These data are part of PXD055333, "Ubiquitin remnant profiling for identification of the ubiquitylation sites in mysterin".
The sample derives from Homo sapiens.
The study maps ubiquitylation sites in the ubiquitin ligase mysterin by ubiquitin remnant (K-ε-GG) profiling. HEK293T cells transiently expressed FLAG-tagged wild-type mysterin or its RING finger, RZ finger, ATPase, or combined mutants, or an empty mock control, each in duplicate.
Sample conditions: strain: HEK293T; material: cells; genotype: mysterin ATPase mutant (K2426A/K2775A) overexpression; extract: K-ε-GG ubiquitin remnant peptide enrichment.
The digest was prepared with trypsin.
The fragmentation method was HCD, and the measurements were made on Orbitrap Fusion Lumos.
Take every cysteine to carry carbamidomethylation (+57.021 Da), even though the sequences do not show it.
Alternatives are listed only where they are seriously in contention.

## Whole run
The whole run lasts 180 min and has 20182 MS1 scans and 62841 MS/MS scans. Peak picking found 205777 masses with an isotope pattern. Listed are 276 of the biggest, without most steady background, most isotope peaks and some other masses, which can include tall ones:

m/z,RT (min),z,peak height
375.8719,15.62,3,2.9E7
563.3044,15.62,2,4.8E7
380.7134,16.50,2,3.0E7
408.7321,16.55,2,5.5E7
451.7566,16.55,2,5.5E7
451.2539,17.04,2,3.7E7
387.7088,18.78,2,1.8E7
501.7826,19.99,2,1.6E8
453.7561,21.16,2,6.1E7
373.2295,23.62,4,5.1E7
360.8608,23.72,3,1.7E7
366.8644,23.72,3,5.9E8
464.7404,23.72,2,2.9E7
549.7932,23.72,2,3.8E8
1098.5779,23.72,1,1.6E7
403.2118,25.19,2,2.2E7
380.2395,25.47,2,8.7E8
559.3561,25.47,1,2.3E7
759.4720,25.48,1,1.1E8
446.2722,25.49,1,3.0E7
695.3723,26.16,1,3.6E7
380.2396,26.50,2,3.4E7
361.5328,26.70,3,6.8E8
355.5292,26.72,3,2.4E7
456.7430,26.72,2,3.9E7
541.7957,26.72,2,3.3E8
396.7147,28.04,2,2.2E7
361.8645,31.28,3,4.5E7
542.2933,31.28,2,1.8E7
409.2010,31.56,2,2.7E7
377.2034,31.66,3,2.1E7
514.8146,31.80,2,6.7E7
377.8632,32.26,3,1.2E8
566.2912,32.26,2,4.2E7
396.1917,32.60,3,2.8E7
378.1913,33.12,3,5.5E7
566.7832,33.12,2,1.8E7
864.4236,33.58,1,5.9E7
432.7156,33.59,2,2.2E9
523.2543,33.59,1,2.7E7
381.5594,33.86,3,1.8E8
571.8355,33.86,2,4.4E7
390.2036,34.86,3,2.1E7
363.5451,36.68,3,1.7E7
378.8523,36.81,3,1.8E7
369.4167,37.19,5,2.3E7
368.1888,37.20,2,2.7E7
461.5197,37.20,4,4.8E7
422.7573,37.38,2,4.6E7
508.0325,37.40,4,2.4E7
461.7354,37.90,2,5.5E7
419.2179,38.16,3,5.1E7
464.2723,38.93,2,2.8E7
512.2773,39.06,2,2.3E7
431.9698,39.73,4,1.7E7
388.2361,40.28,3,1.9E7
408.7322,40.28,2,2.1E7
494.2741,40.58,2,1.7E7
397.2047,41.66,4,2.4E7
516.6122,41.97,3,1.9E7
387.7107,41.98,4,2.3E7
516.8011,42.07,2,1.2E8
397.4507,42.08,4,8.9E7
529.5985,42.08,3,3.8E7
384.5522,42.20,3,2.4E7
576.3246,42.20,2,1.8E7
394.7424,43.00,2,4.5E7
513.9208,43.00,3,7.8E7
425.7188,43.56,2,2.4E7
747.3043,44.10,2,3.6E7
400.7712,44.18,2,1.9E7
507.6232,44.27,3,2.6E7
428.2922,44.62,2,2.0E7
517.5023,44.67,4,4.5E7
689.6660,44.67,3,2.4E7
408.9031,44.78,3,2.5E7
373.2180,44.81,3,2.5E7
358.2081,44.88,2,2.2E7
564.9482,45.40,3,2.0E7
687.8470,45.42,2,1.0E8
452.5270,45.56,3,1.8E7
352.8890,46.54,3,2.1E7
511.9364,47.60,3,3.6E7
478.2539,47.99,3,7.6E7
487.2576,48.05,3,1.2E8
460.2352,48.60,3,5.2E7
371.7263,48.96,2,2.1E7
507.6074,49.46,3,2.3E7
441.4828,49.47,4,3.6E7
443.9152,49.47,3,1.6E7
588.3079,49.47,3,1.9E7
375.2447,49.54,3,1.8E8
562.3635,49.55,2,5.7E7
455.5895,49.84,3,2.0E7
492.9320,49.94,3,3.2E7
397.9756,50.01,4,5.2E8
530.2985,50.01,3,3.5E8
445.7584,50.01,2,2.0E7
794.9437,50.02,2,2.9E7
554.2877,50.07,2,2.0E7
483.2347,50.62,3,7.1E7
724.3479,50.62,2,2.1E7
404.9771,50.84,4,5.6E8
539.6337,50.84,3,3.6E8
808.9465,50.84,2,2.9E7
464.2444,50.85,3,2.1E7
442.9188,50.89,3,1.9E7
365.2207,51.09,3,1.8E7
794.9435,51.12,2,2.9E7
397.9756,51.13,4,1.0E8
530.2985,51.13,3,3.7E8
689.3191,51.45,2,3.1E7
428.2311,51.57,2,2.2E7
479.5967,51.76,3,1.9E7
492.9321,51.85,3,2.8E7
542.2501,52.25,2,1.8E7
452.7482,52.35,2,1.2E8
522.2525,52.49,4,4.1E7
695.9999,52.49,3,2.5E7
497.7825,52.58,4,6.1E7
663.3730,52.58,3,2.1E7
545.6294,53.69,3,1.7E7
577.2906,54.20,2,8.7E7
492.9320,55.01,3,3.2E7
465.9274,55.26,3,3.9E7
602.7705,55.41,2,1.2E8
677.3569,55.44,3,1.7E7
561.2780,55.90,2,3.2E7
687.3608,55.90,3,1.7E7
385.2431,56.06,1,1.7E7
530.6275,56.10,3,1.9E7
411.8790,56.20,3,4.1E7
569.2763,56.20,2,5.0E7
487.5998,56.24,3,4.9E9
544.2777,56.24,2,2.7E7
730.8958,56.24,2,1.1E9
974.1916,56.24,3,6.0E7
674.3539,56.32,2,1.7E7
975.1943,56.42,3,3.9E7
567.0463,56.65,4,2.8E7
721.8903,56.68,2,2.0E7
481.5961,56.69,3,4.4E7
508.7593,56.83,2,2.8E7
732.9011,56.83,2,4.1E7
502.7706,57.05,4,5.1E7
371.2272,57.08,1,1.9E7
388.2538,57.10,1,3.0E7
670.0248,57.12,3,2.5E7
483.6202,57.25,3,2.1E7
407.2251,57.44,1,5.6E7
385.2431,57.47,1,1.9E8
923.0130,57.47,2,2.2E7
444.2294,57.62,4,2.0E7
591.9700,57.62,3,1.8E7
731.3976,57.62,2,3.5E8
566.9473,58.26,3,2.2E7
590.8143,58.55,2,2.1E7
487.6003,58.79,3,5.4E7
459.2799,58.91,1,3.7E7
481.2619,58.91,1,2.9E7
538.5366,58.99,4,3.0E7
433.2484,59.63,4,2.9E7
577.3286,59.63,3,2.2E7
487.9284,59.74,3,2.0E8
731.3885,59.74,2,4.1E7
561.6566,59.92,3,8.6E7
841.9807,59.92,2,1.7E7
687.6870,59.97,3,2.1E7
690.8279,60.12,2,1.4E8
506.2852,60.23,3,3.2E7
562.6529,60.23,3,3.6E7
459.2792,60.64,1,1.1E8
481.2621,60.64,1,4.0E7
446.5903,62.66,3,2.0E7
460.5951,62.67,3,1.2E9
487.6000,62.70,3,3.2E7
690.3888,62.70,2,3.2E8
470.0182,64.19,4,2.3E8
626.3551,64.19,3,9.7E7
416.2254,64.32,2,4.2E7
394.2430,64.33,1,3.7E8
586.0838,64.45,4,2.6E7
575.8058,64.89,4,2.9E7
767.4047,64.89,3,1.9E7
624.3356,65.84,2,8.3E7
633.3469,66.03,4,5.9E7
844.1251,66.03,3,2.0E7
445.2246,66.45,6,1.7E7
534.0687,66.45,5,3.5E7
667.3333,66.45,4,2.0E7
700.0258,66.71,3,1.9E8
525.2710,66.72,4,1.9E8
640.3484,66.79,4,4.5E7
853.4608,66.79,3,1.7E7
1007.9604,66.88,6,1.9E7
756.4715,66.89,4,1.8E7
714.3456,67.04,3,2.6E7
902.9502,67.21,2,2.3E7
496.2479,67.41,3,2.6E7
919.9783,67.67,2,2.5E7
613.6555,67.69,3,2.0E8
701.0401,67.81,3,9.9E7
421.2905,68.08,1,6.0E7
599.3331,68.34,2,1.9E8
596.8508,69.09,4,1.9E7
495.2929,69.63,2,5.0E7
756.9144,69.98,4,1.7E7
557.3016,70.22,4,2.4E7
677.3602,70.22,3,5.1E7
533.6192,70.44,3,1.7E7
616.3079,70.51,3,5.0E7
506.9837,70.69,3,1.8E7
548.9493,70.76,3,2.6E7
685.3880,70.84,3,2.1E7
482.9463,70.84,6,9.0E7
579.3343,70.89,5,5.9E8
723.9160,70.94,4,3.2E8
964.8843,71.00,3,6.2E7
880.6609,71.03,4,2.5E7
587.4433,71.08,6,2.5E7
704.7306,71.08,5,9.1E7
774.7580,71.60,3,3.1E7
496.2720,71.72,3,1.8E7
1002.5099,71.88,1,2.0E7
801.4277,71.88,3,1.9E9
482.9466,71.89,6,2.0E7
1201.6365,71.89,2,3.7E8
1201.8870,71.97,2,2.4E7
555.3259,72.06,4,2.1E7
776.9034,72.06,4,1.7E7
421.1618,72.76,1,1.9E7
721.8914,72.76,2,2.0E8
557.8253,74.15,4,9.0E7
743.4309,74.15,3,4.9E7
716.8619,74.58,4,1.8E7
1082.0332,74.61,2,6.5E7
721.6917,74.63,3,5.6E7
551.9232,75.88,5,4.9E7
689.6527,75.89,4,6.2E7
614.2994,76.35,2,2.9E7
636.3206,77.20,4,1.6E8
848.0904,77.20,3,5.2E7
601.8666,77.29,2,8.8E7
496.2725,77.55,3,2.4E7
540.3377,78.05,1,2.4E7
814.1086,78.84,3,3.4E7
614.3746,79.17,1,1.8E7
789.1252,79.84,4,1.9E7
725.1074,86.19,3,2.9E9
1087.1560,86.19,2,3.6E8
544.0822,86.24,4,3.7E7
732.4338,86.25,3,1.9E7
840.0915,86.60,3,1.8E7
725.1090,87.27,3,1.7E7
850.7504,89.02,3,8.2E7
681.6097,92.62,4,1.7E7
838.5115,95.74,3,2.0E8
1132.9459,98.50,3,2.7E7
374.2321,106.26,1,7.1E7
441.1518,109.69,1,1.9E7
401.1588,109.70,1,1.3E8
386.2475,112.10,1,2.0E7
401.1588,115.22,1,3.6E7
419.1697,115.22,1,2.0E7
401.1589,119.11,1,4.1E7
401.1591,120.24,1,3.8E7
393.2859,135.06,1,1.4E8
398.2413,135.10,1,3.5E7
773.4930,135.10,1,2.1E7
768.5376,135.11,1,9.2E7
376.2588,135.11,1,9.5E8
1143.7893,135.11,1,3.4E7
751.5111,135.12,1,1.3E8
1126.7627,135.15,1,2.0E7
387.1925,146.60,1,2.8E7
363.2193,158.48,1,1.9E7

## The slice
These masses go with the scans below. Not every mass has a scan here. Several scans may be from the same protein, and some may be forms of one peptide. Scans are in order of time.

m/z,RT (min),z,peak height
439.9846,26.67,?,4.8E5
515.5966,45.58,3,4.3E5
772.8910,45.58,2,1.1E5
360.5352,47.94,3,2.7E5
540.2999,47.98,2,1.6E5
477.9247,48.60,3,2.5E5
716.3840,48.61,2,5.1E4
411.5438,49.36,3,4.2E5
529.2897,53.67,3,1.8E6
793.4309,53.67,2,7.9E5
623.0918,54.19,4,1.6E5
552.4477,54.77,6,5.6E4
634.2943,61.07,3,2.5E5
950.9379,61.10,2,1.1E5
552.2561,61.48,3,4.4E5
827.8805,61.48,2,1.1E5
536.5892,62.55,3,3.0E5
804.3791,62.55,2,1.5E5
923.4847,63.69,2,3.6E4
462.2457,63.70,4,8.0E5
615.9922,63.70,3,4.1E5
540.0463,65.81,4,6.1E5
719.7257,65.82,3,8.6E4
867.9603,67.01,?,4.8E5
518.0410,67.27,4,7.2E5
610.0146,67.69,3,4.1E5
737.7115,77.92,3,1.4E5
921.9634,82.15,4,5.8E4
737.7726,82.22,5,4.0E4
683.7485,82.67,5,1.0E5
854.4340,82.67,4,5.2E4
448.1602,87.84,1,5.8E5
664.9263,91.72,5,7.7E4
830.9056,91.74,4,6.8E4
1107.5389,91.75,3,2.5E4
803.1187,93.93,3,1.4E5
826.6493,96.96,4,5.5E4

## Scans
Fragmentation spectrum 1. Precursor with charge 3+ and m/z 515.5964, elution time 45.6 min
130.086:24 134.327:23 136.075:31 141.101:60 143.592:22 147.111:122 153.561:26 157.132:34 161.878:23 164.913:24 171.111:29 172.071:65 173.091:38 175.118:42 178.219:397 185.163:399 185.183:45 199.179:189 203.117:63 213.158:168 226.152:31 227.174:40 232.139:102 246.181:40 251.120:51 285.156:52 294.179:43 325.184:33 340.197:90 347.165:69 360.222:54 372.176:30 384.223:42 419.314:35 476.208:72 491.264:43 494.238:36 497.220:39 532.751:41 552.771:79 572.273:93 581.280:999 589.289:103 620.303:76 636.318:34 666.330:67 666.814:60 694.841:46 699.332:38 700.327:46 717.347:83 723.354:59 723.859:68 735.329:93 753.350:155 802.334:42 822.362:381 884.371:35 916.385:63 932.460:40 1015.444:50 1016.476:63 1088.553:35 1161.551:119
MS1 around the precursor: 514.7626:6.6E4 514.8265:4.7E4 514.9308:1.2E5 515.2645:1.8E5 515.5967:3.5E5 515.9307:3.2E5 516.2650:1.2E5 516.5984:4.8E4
Proposed peptide: VLGNPK(+114.04)SDEMNVK 99%
Ion assignments:
* 130.086 = y1-17
* 147.111 = y1
* 171.111 = int(LG)
* 172.071 = int(GN)
* 185.163 = a2
* 213.158 = b2
* 246.181 = y2
* 285.156 = int(LGN)
* 340.197 = int(PK(+114.04))
* 360.222 = y3
* 384.223 = b4
* 491.264 = y4
* 532.751 = y8^2+
* 572.273 = y9-18^2+
* 581.280 = y9^2+
* 620.303 = y5
* 666.814 = y11^2+
* 723.354 = y12^2+
* 723.859 = y12^2+ iso1
* 735.329 = y6
* 802.334 = int(PK(+114.04)SDEM)
* 822.362 = y7
* 1161.551 = y9

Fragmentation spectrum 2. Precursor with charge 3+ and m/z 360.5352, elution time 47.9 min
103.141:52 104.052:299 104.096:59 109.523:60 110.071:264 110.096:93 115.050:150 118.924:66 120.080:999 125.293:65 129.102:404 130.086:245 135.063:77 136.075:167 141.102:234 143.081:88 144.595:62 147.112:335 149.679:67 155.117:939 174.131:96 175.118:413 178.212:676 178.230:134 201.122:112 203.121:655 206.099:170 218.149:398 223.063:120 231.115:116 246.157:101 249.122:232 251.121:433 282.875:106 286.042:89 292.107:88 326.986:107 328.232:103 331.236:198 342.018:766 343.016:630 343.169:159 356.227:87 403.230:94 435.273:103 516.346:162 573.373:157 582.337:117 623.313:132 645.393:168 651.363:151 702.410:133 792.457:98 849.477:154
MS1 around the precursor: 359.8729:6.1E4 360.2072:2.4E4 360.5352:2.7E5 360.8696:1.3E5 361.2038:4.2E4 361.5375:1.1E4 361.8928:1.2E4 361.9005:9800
Proposed peptide: VMFEK(+114.04)IAK 99%
Ion assignments:
* 104.052 = immonium M
* 120.080 = immonium F
* 129.102 = y1-18
* 130.086 = y1-17
* 147.112 = y1
* 201.122 = y2-17
* 203.121 = a2
* 218.149 = y2
* 231.115 = b2
* 331.236 = y3
* 573.373 = y4
* 702.410 = y5
* 849.477 = y6

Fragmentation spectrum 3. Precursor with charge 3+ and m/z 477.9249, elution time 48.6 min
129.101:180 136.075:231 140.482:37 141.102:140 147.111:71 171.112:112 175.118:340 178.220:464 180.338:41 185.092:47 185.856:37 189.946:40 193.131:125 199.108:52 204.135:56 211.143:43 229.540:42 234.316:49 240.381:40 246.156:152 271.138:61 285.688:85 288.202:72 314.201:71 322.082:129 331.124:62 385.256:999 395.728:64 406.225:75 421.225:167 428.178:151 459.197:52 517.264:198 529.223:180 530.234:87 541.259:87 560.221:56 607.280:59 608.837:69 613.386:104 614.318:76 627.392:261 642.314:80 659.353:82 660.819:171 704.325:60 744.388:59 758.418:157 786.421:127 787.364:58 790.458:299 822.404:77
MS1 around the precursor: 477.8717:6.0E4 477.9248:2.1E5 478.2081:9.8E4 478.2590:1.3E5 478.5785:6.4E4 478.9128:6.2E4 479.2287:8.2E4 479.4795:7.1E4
Proposed peptide: TPSNELYK(+114.04)PLR 99%
Ion assignments:
* 136.075 = immonium Y
* 171.112 = a2
* 175.118 = y1
* 185.092 = int(PS)
* 193.131 = y3^2+
* 199.108 = b2
* 211.143 = int(PL)
* 288.202 = y2
* 314.201 = y4^2+
* 331.124 = int(SNE)
* 385.256 = y3
* 395.728 = y5^2+
* 428.178 = int(PSNE)
* 529.223 = b5
* 541.259 = int(PSNEL)
* 614.318 = a6
* 627.392 = y4
* 642.314 = b6
* 704.325 = int(PSNELY)
* 787.364 = b7-18
* 790.458 = y5

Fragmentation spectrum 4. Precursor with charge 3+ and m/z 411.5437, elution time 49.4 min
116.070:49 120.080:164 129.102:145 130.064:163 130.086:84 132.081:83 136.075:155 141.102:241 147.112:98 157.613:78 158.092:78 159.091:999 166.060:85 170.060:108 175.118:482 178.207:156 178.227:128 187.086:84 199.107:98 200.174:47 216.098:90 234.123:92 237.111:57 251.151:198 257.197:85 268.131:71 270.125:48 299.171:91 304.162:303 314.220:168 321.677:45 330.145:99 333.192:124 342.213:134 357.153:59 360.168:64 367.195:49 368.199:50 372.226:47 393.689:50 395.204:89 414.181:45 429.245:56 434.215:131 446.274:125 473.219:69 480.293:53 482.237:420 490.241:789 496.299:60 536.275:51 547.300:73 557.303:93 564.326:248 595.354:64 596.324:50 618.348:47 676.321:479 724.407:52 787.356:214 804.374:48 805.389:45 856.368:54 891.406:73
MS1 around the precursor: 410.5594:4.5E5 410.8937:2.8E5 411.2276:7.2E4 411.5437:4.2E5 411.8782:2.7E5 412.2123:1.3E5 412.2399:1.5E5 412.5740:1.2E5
Proposed peptide: K(+114.04)VSQWWER 99%
Ion assignments:
* 158.092 = y1-17
* 159.091 = immonium W
* 175.118 = y1
* 216.098 = int(SQ)
* 237.111 = y3-17^2+
* 304.162 = y2
* 314.220 = a2
* 330.145 = y4-17^2+
* 342.213 = b2
* 393.689 = y5-18^2+
* 429.245 = b3
* 473.219 = y3-17
* 490.241 = y3
* 557.303 = b4
* 676.321 = y4
* 787.356 = y5-17
* 804.374 = y5
* 891.406 = y6

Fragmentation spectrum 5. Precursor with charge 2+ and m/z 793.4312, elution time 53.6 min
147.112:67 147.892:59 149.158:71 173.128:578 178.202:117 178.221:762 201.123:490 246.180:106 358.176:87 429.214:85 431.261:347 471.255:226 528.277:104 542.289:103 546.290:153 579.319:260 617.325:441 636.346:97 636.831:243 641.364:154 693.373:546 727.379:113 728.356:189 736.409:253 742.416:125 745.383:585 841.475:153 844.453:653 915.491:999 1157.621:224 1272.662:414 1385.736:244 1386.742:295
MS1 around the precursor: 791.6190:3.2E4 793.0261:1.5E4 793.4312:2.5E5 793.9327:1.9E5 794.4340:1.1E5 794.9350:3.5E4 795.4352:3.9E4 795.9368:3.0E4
Proposed peptide: TVLDK(+114.04)AVQADGQVK 99%
Ion assignments:
* 147.112 = y1
* 173.128 = a2
* 201.123 = b2
* 246.180 = y2
* 431.261 = y4
* 471.255 = int(LDK(+114.04))
* 528.277 = y5-18
* 542.289 = int(LDK(+114.04)A)
* 546.290 = y5
* 579.319 = y10^2+
* 617.325 = y6
* 636.831 = y11^2+
* 693.373 = y12^2+
* 727.379 = y7-18
* 728.356 = y7-17
* 742.416 = b6
* 745.383 = y7
* 841.475 = b7
* 844.453 = y8
* 915.491 = y9
* 1157.621 = y10
* 1272.662 = y11
* 1385.736 = y12
* 1386.742 = y12 iso1

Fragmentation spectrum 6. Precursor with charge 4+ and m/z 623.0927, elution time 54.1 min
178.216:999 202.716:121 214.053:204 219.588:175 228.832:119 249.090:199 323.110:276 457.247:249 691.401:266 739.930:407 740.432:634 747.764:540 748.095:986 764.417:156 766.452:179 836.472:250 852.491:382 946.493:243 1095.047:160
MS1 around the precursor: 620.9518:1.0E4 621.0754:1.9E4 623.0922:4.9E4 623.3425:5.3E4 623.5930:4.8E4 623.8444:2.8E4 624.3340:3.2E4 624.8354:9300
Proposed peptide: TM(+15.99)PPTK(+114.04)PQPPARPPPPVLPANR 90%
Ion assignments:
* 249.090 = b2
* 457.247 = y4
* 691.401 = y13^2+
* 739.930 = y14^2+
* 740.432 = y14^2+ iso1
* 747.764 = y20^3+
* 748.095 = y20^3+ iso1
* 766.452 = y7
* 852.491 = y16^2+

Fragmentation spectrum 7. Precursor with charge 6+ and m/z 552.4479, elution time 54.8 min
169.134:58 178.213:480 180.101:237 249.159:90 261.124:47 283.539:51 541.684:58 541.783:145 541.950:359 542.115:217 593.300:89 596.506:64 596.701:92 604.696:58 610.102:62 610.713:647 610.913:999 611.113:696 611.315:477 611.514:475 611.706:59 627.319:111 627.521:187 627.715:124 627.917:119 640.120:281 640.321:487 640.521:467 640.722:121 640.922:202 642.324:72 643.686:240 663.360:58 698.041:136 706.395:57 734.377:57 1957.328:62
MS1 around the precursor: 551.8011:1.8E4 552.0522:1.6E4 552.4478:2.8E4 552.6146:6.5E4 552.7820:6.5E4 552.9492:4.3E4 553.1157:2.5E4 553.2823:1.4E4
Proposed peptide: unknown

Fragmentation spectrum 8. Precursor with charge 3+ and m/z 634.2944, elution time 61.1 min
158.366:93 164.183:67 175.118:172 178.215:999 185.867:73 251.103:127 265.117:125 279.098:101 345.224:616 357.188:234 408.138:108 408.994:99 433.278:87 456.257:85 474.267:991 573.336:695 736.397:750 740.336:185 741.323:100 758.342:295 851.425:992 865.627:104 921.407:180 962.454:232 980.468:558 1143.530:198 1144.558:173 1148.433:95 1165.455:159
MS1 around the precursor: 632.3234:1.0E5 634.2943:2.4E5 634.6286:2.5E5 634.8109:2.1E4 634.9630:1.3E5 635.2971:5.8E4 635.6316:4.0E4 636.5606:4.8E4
Proposed peptide: NK(+114.04)DQGTYEDYVEGLR 99%
Ion assignments:
* 175.118 = y1
* 251.103 = int(DY-28)
* 265.117 = int(TY)
* 279.098 = int(DY)
* 345.224 = y3
* 357.188 = b2
* 408.138 = int(YED)
* 456.257 = y4-18
* 474.267 = y4
* 573.336 = y5
* 736.397 = y6
* 740.336 = b6-18
* 758.342 = b6
* 851.425 = y7
* 921.407 = b7
* 962.454 = y8-18
* 980.468 = y8
* 1143.530 = y9

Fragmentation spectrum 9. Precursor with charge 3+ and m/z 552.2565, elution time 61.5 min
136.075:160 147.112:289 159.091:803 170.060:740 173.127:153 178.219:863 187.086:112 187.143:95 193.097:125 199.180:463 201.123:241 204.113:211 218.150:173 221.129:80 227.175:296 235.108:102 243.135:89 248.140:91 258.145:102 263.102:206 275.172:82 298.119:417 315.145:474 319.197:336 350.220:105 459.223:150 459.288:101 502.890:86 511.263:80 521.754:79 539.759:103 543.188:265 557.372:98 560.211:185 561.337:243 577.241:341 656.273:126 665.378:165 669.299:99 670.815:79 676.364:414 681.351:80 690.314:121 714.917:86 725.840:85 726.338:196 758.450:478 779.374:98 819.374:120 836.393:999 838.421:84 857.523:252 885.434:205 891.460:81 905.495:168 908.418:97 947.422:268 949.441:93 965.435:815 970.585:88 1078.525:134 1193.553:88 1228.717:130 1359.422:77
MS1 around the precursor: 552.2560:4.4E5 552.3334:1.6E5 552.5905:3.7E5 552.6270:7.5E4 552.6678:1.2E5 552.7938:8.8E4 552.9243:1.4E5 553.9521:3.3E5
Proposed peptide: WQFDIECDK(+114.04)TAK 99%
Ion assignments:
* 147.112 = y1
* 159.091 = immonium W
* 201.123 = y2-17
* 218.150 = y2
* 235.108 = int(FD-28)
* 243.135 = int(IE)
* 263.102 = int(FD)
* 298.119 = b2-17
* 315.145 = b2
* 319.197 = y3
* 459.223 = int(DK(+114.04)T)
* 539.759 = y8^2+
* 560.211 = b4-17
* 561.337 = y4
* 577.241 = b4
* 670.815 = y10^2+
* 676.364 = y5
* 690.314 = b5
* 725.840 = y11-18^2+
* 726.338 = y11-17^2+
* 819.374 = b6
* 836.393 = y6
* 947.422 = y7-18
* 965.435 = y7
* 1078.525 = y8
* 1193.553 = y9

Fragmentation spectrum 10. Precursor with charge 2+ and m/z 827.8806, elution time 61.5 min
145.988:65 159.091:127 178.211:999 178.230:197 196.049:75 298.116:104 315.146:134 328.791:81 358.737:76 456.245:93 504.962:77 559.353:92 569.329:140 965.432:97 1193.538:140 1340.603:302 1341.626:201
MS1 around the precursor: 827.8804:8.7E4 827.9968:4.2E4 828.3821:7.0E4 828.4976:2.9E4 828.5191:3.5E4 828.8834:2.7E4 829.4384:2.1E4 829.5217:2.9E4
The same neutral mass as scan 9, in a different charge state and at about the same time. Recurring here: that scan's b2, y7 and y9.
Proposed peptide: WQFDIECDK(+114.04)TAK 80% / WQFDIECDKTAK(+114.04) 10%
Ion assignments (first sequence):
* 159.091 = immonium W
* 298.116 = b2-17
* 315.146 = b2
* 965.432 = y7
* 1193.538 = y9
* 1340.603 = y10

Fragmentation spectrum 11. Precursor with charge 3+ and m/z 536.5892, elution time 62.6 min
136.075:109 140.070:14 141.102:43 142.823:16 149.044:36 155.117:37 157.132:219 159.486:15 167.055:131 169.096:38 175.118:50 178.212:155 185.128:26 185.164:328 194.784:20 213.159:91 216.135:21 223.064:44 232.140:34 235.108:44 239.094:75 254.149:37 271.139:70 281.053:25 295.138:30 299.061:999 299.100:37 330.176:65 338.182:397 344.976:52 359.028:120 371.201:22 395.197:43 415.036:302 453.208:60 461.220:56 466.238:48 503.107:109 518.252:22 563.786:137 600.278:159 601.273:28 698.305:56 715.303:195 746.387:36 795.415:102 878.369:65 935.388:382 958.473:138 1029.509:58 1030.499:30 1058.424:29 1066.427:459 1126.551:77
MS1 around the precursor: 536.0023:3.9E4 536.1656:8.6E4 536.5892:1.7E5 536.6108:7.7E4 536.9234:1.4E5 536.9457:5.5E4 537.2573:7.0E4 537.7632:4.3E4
Proposed peptide: VLSK(+114.04)MGYDFDYR 99%
Ion assignments:
* 136.075 = immonium Y
* 175.118 = y1
* 185.164 = a2
* 213.159 = b2
* 338.182 = y2
* 453.208 = y3
* 461.220 = int(SK(+114.04)M)
* 600.278 = y4
* 698.305 = y10^2+
* 715.303 = y5
* 878.369 = y6
* 935.388 = y7
* 1066.427 = y8

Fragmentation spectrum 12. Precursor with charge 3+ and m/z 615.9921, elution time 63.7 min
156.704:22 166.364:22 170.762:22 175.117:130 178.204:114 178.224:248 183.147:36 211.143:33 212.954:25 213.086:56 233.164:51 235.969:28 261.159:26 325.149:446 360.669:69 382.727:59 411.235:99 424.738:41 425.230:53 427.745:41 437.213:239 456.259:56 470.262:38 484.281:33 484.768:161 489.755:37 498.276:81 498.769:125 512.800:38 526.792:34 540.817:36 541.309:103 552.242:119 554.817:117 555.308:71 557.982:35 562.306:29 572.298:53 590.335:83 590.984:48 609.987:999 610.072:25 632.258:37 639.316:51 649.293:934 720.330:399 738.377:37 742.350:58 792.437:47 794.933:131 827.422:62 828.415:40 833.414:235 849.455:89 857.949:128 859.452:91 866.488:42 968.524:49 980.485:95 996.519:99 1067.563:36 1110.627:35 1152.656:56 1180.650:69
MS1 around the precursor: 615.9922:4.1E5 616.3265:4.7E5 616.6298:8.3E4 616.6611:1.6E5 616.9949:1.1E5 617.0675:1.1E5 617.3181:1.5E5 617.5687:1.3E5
Proposed peptide: QEK(+114.04)RPLFLAPDFDR 99%
Ion assignments:
* 175.117 = y1
* 183.147 = int(PL-28)
* 211.143 = int(PL)
* 213.086 = int(PD)
* 233.164 = int(LF-28)
* 261.159 = int(LF)
* 325.149 = y5^2+
* 360.669 = y6^2+
* 424.738 = b6-18^2+
* 425.230 = b6-17^2+
* 437.213 = y3
* 498.276 = b7-18^2+
* 498.769 = b7-17^2+
* 552.242 = y4
* 554.817 = b8-18^2+
* 555.308 = b8-17^2+
* 590.335 = b9-18^2+
* 609.987 = precursor-18^3+
* 639.316 = b4-17
* 649.293 = y5
* 720.330 = y6
* 794.933 = y12^2+
* 827.422 = b13-18^2+
* 833.414 = y7
* 849.455 = b6-17
* 859.452 = y13^2+
* 866.488 = b6
* 980.485 = y8
* 996.519 = b7-17
* 1180.650 = b9-17

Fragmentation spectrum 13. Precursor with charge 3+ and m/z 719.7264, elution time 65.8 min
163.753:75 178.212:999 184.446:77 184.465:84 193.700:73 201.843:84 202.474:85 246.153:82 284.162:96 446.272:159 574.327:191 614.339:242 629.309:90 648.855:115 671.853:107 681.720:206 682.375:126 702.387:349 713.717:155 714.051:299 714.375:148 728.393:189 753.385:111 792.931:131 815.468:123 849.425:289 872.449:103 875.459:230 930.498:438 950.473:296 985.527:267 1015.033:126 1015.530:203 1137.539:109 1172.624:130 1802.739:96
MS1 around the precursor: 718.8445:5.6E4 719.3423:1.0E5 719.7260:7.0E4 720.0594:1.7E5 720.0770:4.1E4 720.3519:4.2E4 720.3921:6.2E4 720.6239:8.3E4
Proposed peptide: KTERDELLK(+114.04)DLQQSIAR 99%
Ion assignments:
* 246.153 = y2
* 446.272 = y4
* 574.327 = y5
* 614.339 = b9^2+
* 671.853 = b10^2+
* 702.387 = y6
* 713.717 = precursor-18^3+
* 714.051 = precursor-17^3+
* 728.393 = b11^2+
* 815.468 = y7
* 872.449 = b7
* 930.498 = y8
* 985.527 = b8
* 1015.033 = y16^2+
* 1015.530 = y16^2+ iso1
* 1172.624 = y9

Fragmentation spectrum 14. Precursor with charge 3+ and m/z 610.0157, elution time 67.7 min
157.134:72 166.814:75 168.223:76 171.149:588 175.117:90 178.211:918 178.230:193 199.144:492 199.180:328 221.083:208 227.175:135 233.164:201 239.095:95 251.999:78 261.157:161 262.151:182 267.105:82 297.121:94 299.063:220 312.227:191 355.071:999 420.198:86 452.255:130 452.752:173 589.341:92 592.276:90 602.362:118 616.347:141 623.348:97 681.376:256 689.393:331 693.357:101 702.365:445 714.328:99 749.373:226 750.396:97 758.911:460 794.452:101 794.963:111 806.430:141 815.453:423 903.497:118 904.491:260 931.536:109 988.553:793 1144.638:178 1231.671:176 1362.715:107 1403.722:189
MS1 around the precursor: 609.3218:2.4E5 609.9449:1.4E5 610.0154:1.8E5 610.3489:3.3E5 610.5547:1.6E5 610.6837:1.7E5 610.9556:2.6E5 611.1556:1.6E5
Proposed peptide: VVLIGDSGVGK(+114.04)SNLLSR 99%
Ion assignments:
* 171.149 = a2
* 175.117 = y1
* 199.144 = b2
* 199.180 = int(LI-28)
* 227.175 = int(LI)
* 262.151 = y2
* 312.227 = b3
* 602.362 = y5
* 616.347 = y11^2+
* 689.393 = y6
* 693.357 = y13-18^2+
* 702.365 = y13^2+
* 750.396 = y14-17^2+
* 758.911 = y14^2+
* 815.453 = y15^2+
* 931.536 = y7
* 988.553 = y8
* 1144.638 = y10
* 1231.671 = y11
* 1403.722 = y13

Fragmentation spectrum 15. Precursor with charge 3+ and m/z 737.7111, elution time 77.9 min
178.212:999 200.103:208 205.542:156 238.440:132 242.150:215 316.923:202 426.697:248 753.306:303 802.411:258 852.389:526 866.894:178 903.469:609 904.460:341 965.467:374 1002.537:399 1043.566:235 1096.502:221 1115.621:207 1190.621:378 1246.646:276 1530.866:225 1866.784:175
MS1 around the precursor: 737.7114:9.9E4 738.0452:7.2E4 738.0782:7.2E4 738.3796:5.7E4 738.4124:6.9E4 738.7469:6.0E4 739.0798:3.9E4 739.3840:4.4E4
Proposed peptide: DHADSNIVIMLVGNK(+114.04)SDLR 90%
Ion assignments:
* 426.697 = b8^2+
* 753.306 = b7
* 852.389 = b8
* 903.469 = y7
* 965.467 = b9
* 1002.537 = y8
* 1096.502 = b10
* 1115.621 = y9
* 1246.646 = y10

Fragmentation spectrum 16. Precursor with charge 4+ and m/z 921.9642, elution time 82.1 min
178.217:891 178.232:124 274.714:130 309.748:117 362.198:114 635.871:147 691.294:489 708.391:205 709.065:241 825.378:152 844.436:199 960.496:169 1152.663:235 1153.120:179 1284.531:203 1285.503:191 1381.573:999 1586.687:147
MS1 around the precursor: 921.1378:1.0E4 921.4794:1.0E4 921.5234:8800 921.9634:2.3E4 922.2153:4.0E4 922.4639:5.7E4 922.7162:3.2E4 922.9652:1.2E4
Proposed peptide: KTSEVDLAK(+114.04)PLVKFIQQTYPSGGEEQAQYCR 30% / KTSEVDLAKPLVK(+114.04)FIQQTYPSGGEEQAQYCR 20% / K(+114.04)TSEVDLAKPLVKFIQQTYPSGGEEQAQYCR 5%
Ion assignments (first sequence):
* 691.294 = y12^2+
* 825.378 = y6
* 844.436 = b8
* 1284.531 = y11
* 1381.573 = y12

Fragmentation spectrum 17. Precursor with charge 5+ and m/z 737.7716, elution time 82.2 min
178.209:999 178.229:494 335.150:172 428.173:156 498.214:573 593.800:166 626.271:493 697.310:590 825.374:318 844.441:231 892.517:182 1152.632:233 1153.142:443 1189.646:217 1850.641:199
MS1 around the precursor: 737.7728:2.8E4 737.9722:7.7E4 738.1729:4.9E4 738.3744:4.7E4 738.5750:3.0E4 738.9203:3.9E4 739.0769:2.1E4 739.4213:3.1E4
Proposed peptide: KTSEVDLAK(+114.04)PLVKFIQQTYPSGGEEQAQYCR 55% / KTSEVDLAKPLVK(+114.04)FIQQTYPSGGEEQAQYCR 35%
Ion assignments (first sequence):
* 335.150 = y2
* 498.214 = y3
* 626.271 = y4
* 697.310 = y5
* 825.374 = y6
* 844.441 = b8
* 892.517 = b15^2+
* 1152.632 = b19^2+
* 1153.142 = b19^2+ iso1

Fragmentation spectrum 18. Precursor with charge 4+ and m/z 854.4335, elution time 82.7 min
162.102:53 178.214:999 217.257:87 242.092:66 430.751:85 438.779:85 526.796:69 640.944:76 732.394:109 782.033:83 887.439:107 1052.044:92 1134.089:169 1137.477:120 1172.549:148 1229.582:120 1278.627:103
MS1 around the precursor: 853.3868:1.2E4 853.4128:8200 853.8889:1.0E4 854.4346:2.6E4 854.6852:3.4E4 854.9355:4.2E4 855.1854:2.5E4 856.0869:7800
Proposed peptide: AQGHGAK(+114.04)GDNVYEFHLEFLDLVKPEPVYK 45% / AQGHGAKGDNVYEFHLEFLDLVK(+114.04)PEPVYK 10%
Ion assignments (first sequence):
* 430.751 = y7^2+
* 732.394 = y6
* 1052.044 = y17^2+

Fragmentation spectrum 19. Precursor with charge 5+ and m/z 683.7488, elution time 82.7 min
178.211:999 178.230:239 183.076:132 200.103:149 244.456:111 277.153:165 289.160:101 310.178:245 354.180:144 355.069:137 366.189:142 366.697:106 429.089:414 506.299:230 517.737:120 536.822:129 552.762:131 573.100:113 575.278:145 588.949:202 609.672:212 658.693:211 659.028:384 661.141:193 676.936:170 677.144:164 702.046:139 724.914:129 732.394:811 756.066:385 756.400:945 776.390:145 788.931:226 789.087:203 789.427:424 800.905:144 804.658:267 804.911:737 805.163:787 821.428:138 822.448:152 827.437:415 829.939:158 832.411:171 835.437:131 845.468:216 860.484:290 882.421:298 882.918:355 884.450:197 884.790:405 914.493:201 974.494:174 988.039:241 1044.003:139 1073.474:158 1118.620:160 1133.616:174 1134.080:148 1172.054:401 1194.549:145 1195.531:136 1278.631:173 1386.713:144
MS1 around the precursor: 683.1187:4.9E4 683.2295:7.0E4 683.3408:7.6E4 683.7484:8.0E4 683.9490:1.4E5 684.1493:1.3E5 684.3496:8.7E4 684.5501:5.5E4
Proposed peptide: AQGHGAK(+114.04)GDNVYEFHLEFLDLVKPEPVYK 90%
Ion assignments:
* 183.076 = b2-17
* 200.103 = b2
* 310.178 = y2
* 366.697 = y6^2+
* 506.299 = y4
* 536.822 = y9^2+
* 575.278 = b11^2+
* 609.672 = y15^3+
* 658.693 = y16^3+
* 659.028 = y16^3+ iso1
* 732.394 = y6
* 756.066 = y18^3+
* 756.400 = y18^3+ iso1
* 788.931 = y13^2+
* 789.087 = y19^3+
* 789.427 = y19^3+ iso1
* 845.468 = y14^2+
* 860.484 = y7
* 884.450 = y22^3+
* 884.790 = y22^3+ iso1
* 1133.616 = y18^2+
* 1172.054 = b20^2+

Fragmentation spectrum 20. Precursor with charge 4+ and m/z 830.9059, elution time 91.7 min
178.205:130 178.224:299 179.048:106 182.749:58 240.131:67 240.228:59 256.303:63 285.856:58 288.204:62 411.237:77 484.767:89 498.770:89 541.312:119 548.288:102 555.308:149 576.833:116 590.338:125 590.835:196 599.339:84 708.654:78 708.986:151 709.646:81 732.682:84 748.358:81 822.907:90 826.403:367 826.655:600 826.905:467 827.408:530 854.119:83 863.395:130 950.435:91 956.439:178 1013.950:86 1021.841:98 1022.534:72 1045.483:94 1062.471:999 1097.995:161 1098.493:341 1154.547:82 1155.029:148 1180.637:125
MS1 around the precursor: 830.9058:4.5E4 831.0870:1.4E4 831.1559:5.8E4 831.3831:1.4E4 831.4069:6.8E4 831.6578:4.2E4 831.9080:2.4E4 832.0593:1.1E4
Proposed peptide: QEK(+114.04)RPLFLAPDFDRWLDESDAEMELR 90%
Ion assignments:
* 288.204 = y2
* 498.770 = b7-17^2+
* 548.288 = y4
* 555.308 = b8-17^2+
* 590.338 = b9-18^2+
* 590.835 = b9-17^2+
* 599.339 = b9^2+
* 708.654 = y17^3+
* 708.986 = y17^3+ iso1
* 748.358 = y6
* 826.403 = precursor-18^4+
* 826.655 = precursor-17^4+
* 826.905 = precursor-17^4+ iso1
* 863.395 = y7
* 950.435 = y8
* 956.439 = y15^2+
* 1013.950 = y16^2+
* 1021.841 = y24^3+
* 1062.471 = y17^2+
* 1097.995 = y18^2+
* 1098.493 = y18^2+ iso1
* 1154.547 = y19^2+
* 1180.637 = b9-17

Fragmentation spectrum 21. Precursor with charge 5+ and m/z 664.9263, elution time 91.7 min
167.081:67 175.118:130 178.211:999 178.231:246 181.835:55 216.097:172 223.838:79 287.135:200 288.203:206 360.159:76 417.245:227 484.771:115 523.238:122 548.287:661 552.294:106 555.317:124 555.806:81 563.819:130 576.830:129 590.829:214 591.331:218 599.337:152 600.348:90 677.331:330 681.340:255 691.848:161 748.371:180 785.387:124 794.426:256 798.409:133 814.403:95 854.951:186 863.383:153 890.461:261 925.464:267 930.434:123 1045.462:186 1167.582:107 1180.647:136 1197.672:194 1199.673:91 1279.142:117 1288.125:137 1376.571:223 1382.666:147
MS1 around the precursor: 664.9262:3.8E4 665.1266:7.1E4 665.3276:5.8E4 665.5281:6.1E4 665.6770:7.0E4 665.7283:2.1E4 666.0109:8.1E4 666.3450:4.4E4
Same neutral mass as scan 20, at another charge and at about the same time. The peaks in common include that scan's b9^2+, y2, y4, y6 and y7.
Proposed peptide: QEK(+114.04)RPLFLAPDFDRWLDESDAEMELR 90%
Ion assignments:
* 175.118 = y1
* 288.203 = y2
* 417.245 = y3
* 548.287 = y4
* 555.317 = b8-17^2+
* 563.819 = b8^2+
* 590.829 = b9-17^2+
* 591.331 = b9-17^2+ iso1
* 599.337 = b9^2+
* 677.331 = y5
* 748.371 = y6
* 863.383 = y7
* 1180.647 = b9-17
* 1197.672 = b9

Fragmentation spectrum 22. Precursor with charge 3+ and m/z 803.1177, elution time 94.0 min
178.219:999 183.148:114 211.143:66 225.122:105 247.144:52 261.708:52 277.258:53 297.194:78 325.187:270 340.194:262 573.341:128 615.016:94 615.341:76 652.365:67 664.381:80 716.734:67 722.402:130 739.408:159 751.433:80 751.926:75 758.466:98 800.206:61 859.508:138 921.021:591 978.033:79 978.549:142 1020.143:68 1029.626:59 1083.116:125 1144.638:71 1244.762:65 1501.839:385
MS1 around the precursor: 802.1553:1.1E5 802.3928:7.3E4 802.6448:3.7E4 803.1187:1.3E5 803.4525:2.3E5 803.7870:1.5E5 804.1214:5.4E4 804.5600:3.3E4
Proposed peptide: M(+15.99)LLPLPPQSSKPVPKKSQSSK(+114.04) 40% / M(+15.99)LLPLPPQSSKPVPKK(+114.04)SQSSK 10% / M(+15.99)LLPLPPQSSKPVPK(+114.04)KSQSSK 5%
Ion assignments (first sequence):
* 664.381 = y11^2+
* 751.433 = b14^2+
* 978.549 = b18-17^2+
* 1501.839 = b14

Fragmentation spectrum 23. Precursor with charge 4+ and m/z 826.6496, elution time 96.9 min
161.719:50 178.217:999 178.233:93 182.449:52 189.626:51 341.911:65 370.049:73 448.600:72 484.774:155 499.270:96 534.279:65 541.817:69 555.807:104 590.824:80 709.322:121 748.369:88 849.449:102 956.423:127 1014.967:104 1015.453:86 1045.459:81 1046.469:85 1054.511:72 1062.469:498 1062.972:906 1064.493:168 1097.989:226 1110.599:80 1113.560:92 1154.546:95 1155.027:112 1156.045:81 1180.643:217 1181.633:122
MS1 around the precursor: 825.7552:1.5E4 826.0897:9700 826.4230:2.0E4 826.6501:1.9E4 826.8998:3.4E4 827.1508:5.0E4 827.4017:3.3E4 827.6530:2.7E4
Relative to scan 20, this peptide measures about 17.03 Da lighter. Shared peaks include that scan's y6, y15^2+, y17^2+, y18^2+ and y19^2+. Shifted by that mass, divided by the ion's charge: that scan's b9^2+ to 590.824.
Proposed peptide: (-17.03)-QEK(+114.04)RPLFLAPDFDRWLDESDAEMELR 60%
Ion assignments:
* 590.824 = b9^2+
* 748.369 = y6
* 849.449 = b6
* 956.423 = y15^2+
* 1062.469 = y17^2+
* 1062.972 = y17^2+ iso1
* 1097.989 = y18^2+
* 1154.546 = y19^2+
* 1180.643 = b9

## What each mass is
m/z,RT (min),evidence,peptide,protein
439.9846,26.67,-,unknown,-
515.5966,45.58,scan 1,VLGNPK(+114.04)SDEMNVK,MYL6
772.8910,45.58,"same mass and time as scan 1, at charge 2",VLGNPK(+114.04)SDEMNVK,MYL6
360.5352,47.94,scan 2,VMFEK(+114.04)IAK,NIP7
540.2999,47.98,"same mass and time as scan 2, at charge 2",VMFEK(+114.04)IAK,NIP7
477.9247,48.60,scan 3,TPSNELYK(+114.04)PLR,PDCD6IP
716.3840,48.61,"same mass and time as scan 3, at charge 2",TPSNELYK(+114.04)PLR,PDCD6IP
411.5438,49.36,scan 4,K(+114.04)VSQWWER,HACD3
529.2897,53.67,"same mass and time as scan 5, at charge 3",TVLDK(+114.04)AVQADGQVK,PDCD6IP
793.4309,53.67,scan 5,TVLDK(+114.04)AVQADGQVK,PDCD6IP
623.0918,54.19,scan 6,TM(+15.99)PPTK(+114.04)PQPPARPPPPVLPANR,PDCD6IP
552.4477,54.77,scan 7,unknown,-
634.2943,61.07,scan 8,NK(+114.04)DQGTYEDYVEGLR,MYL6
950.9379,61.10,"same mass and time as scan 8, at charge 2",NK(+114.04)DQGTYEDYVEGLR,MYL6
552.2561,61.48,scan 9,WQFDIECDK(+114.04)TAK,MAD2L1
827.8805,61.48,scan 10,WQFDIECDK(+114.04)TAK (site uncertain),MAD2L1
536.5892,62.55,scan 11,VLSK(+114.04)MGYDFDYR,ADCY9
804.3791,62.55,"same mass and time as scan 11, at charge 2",VLSK(+114.04)MGYDFDYR,ADCY9
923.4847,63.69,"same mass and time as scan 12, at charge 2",QEK(+114.04)RPLFLAPDFDR,HACD3
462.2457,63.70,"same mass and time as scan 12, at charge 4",QEK(+114.04)RPLFLAPDFDR,HACD3
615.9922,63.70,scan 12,QEK(+114.04)RPLFLAPDFDR,HACD3
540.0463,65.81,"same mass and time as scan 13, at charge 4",KTERDELLK(+114.04)DLQQSIAR,PDCD6IP
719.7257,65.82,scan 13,KTERDELLK(+114.04)DLQQSIAR,PDCD6IP
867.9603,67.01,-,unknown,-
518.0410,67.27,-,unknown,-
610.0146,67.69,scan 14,VVLIGDSGVGK(+114.04)SNLLSR,RAB11B (or a close relative)
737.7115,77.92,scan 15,DHADSNIVIMLVGNK(+114.04)SDLR,RAB11B (or a close relative)
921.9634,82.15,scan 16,KTSEVDLAK(+114.04)PLVKFIQQTYPSGGEEQAQYCR (only a guess),"PDCD6IP, if the peptide is right"
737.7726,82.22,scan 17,KTSEVDLAK(+114.04)PLVKFIQQTYPSGGEEQAQYCR (site uncertain),PDCD6IP
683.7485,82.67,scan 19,AQGHGAK(+114.04)GDNVYEFHLEFLDLVKPEPVYK,HACD3
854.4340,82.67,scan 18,AQGHGAK(+114.04)GDNVYEFHLEFLDLVKPEPVYK (only a guess),"HACD3, if the peptide is right"
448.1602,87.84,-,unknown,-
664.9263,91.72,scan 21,QEK(+114.04)RPLFLAPDFDRWLDESDAEMELR,HACD3
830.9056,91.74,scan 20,QEK(+114.04)RPLFLAPDFDRWLDESDAEMELR,HACD3
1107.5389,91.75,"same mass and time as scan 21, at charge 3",QEK(+114.04)RPLFLAPDFDRWLDESDAEMELR,HACD3
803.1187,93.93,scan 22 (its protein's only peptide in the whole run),M(+15.99)LLPLPPQSSKPVPKKSQSSK(+114.04) (only a guess),"CCNB3, if the peptide is right (rests on one peptide)"
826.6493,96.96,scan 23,(-17.03)-QEK(+114.04)RPLFLAPDFDRWLDESDAEMELR (uncertain),"HACD3, if the peptide is right"

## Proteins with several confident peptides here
- Scans 1 and 8: 2 peptides of Myosin light polypeptide 6 (MYL6, P60660). These scans cover residues 51-63 and 80-94 of its 151 residues.
- Scans 3, 5, 6, 13 and 17: 5 peptides of Programmed cell death 6-interacting protein (PDCD6IP, Q8WUM4). These scans cover residues 11-41, 479-489, 497-510, 699-715 and 746-767 of its 868 residues. Scan 16 may belong here too.
- Scans 4, 12, 19, 20 and 21: 4 peptides of Very-long-chain (3R)-3-hydroxyacyl-CoA dehydratase 3 (HACD3, Q9P035). These scans cover residues 44-72, 85-92 and 96-121 of its 362 residues. Scans 18 and 23 may belong here too.
- Scans 14 and 15: 2 peptides of Ras-related protein Rab-11B (RAB11B, Q15907). These scans cover residues 14-30 and 111-129 of its 218 residues. Each could also come from a close relative.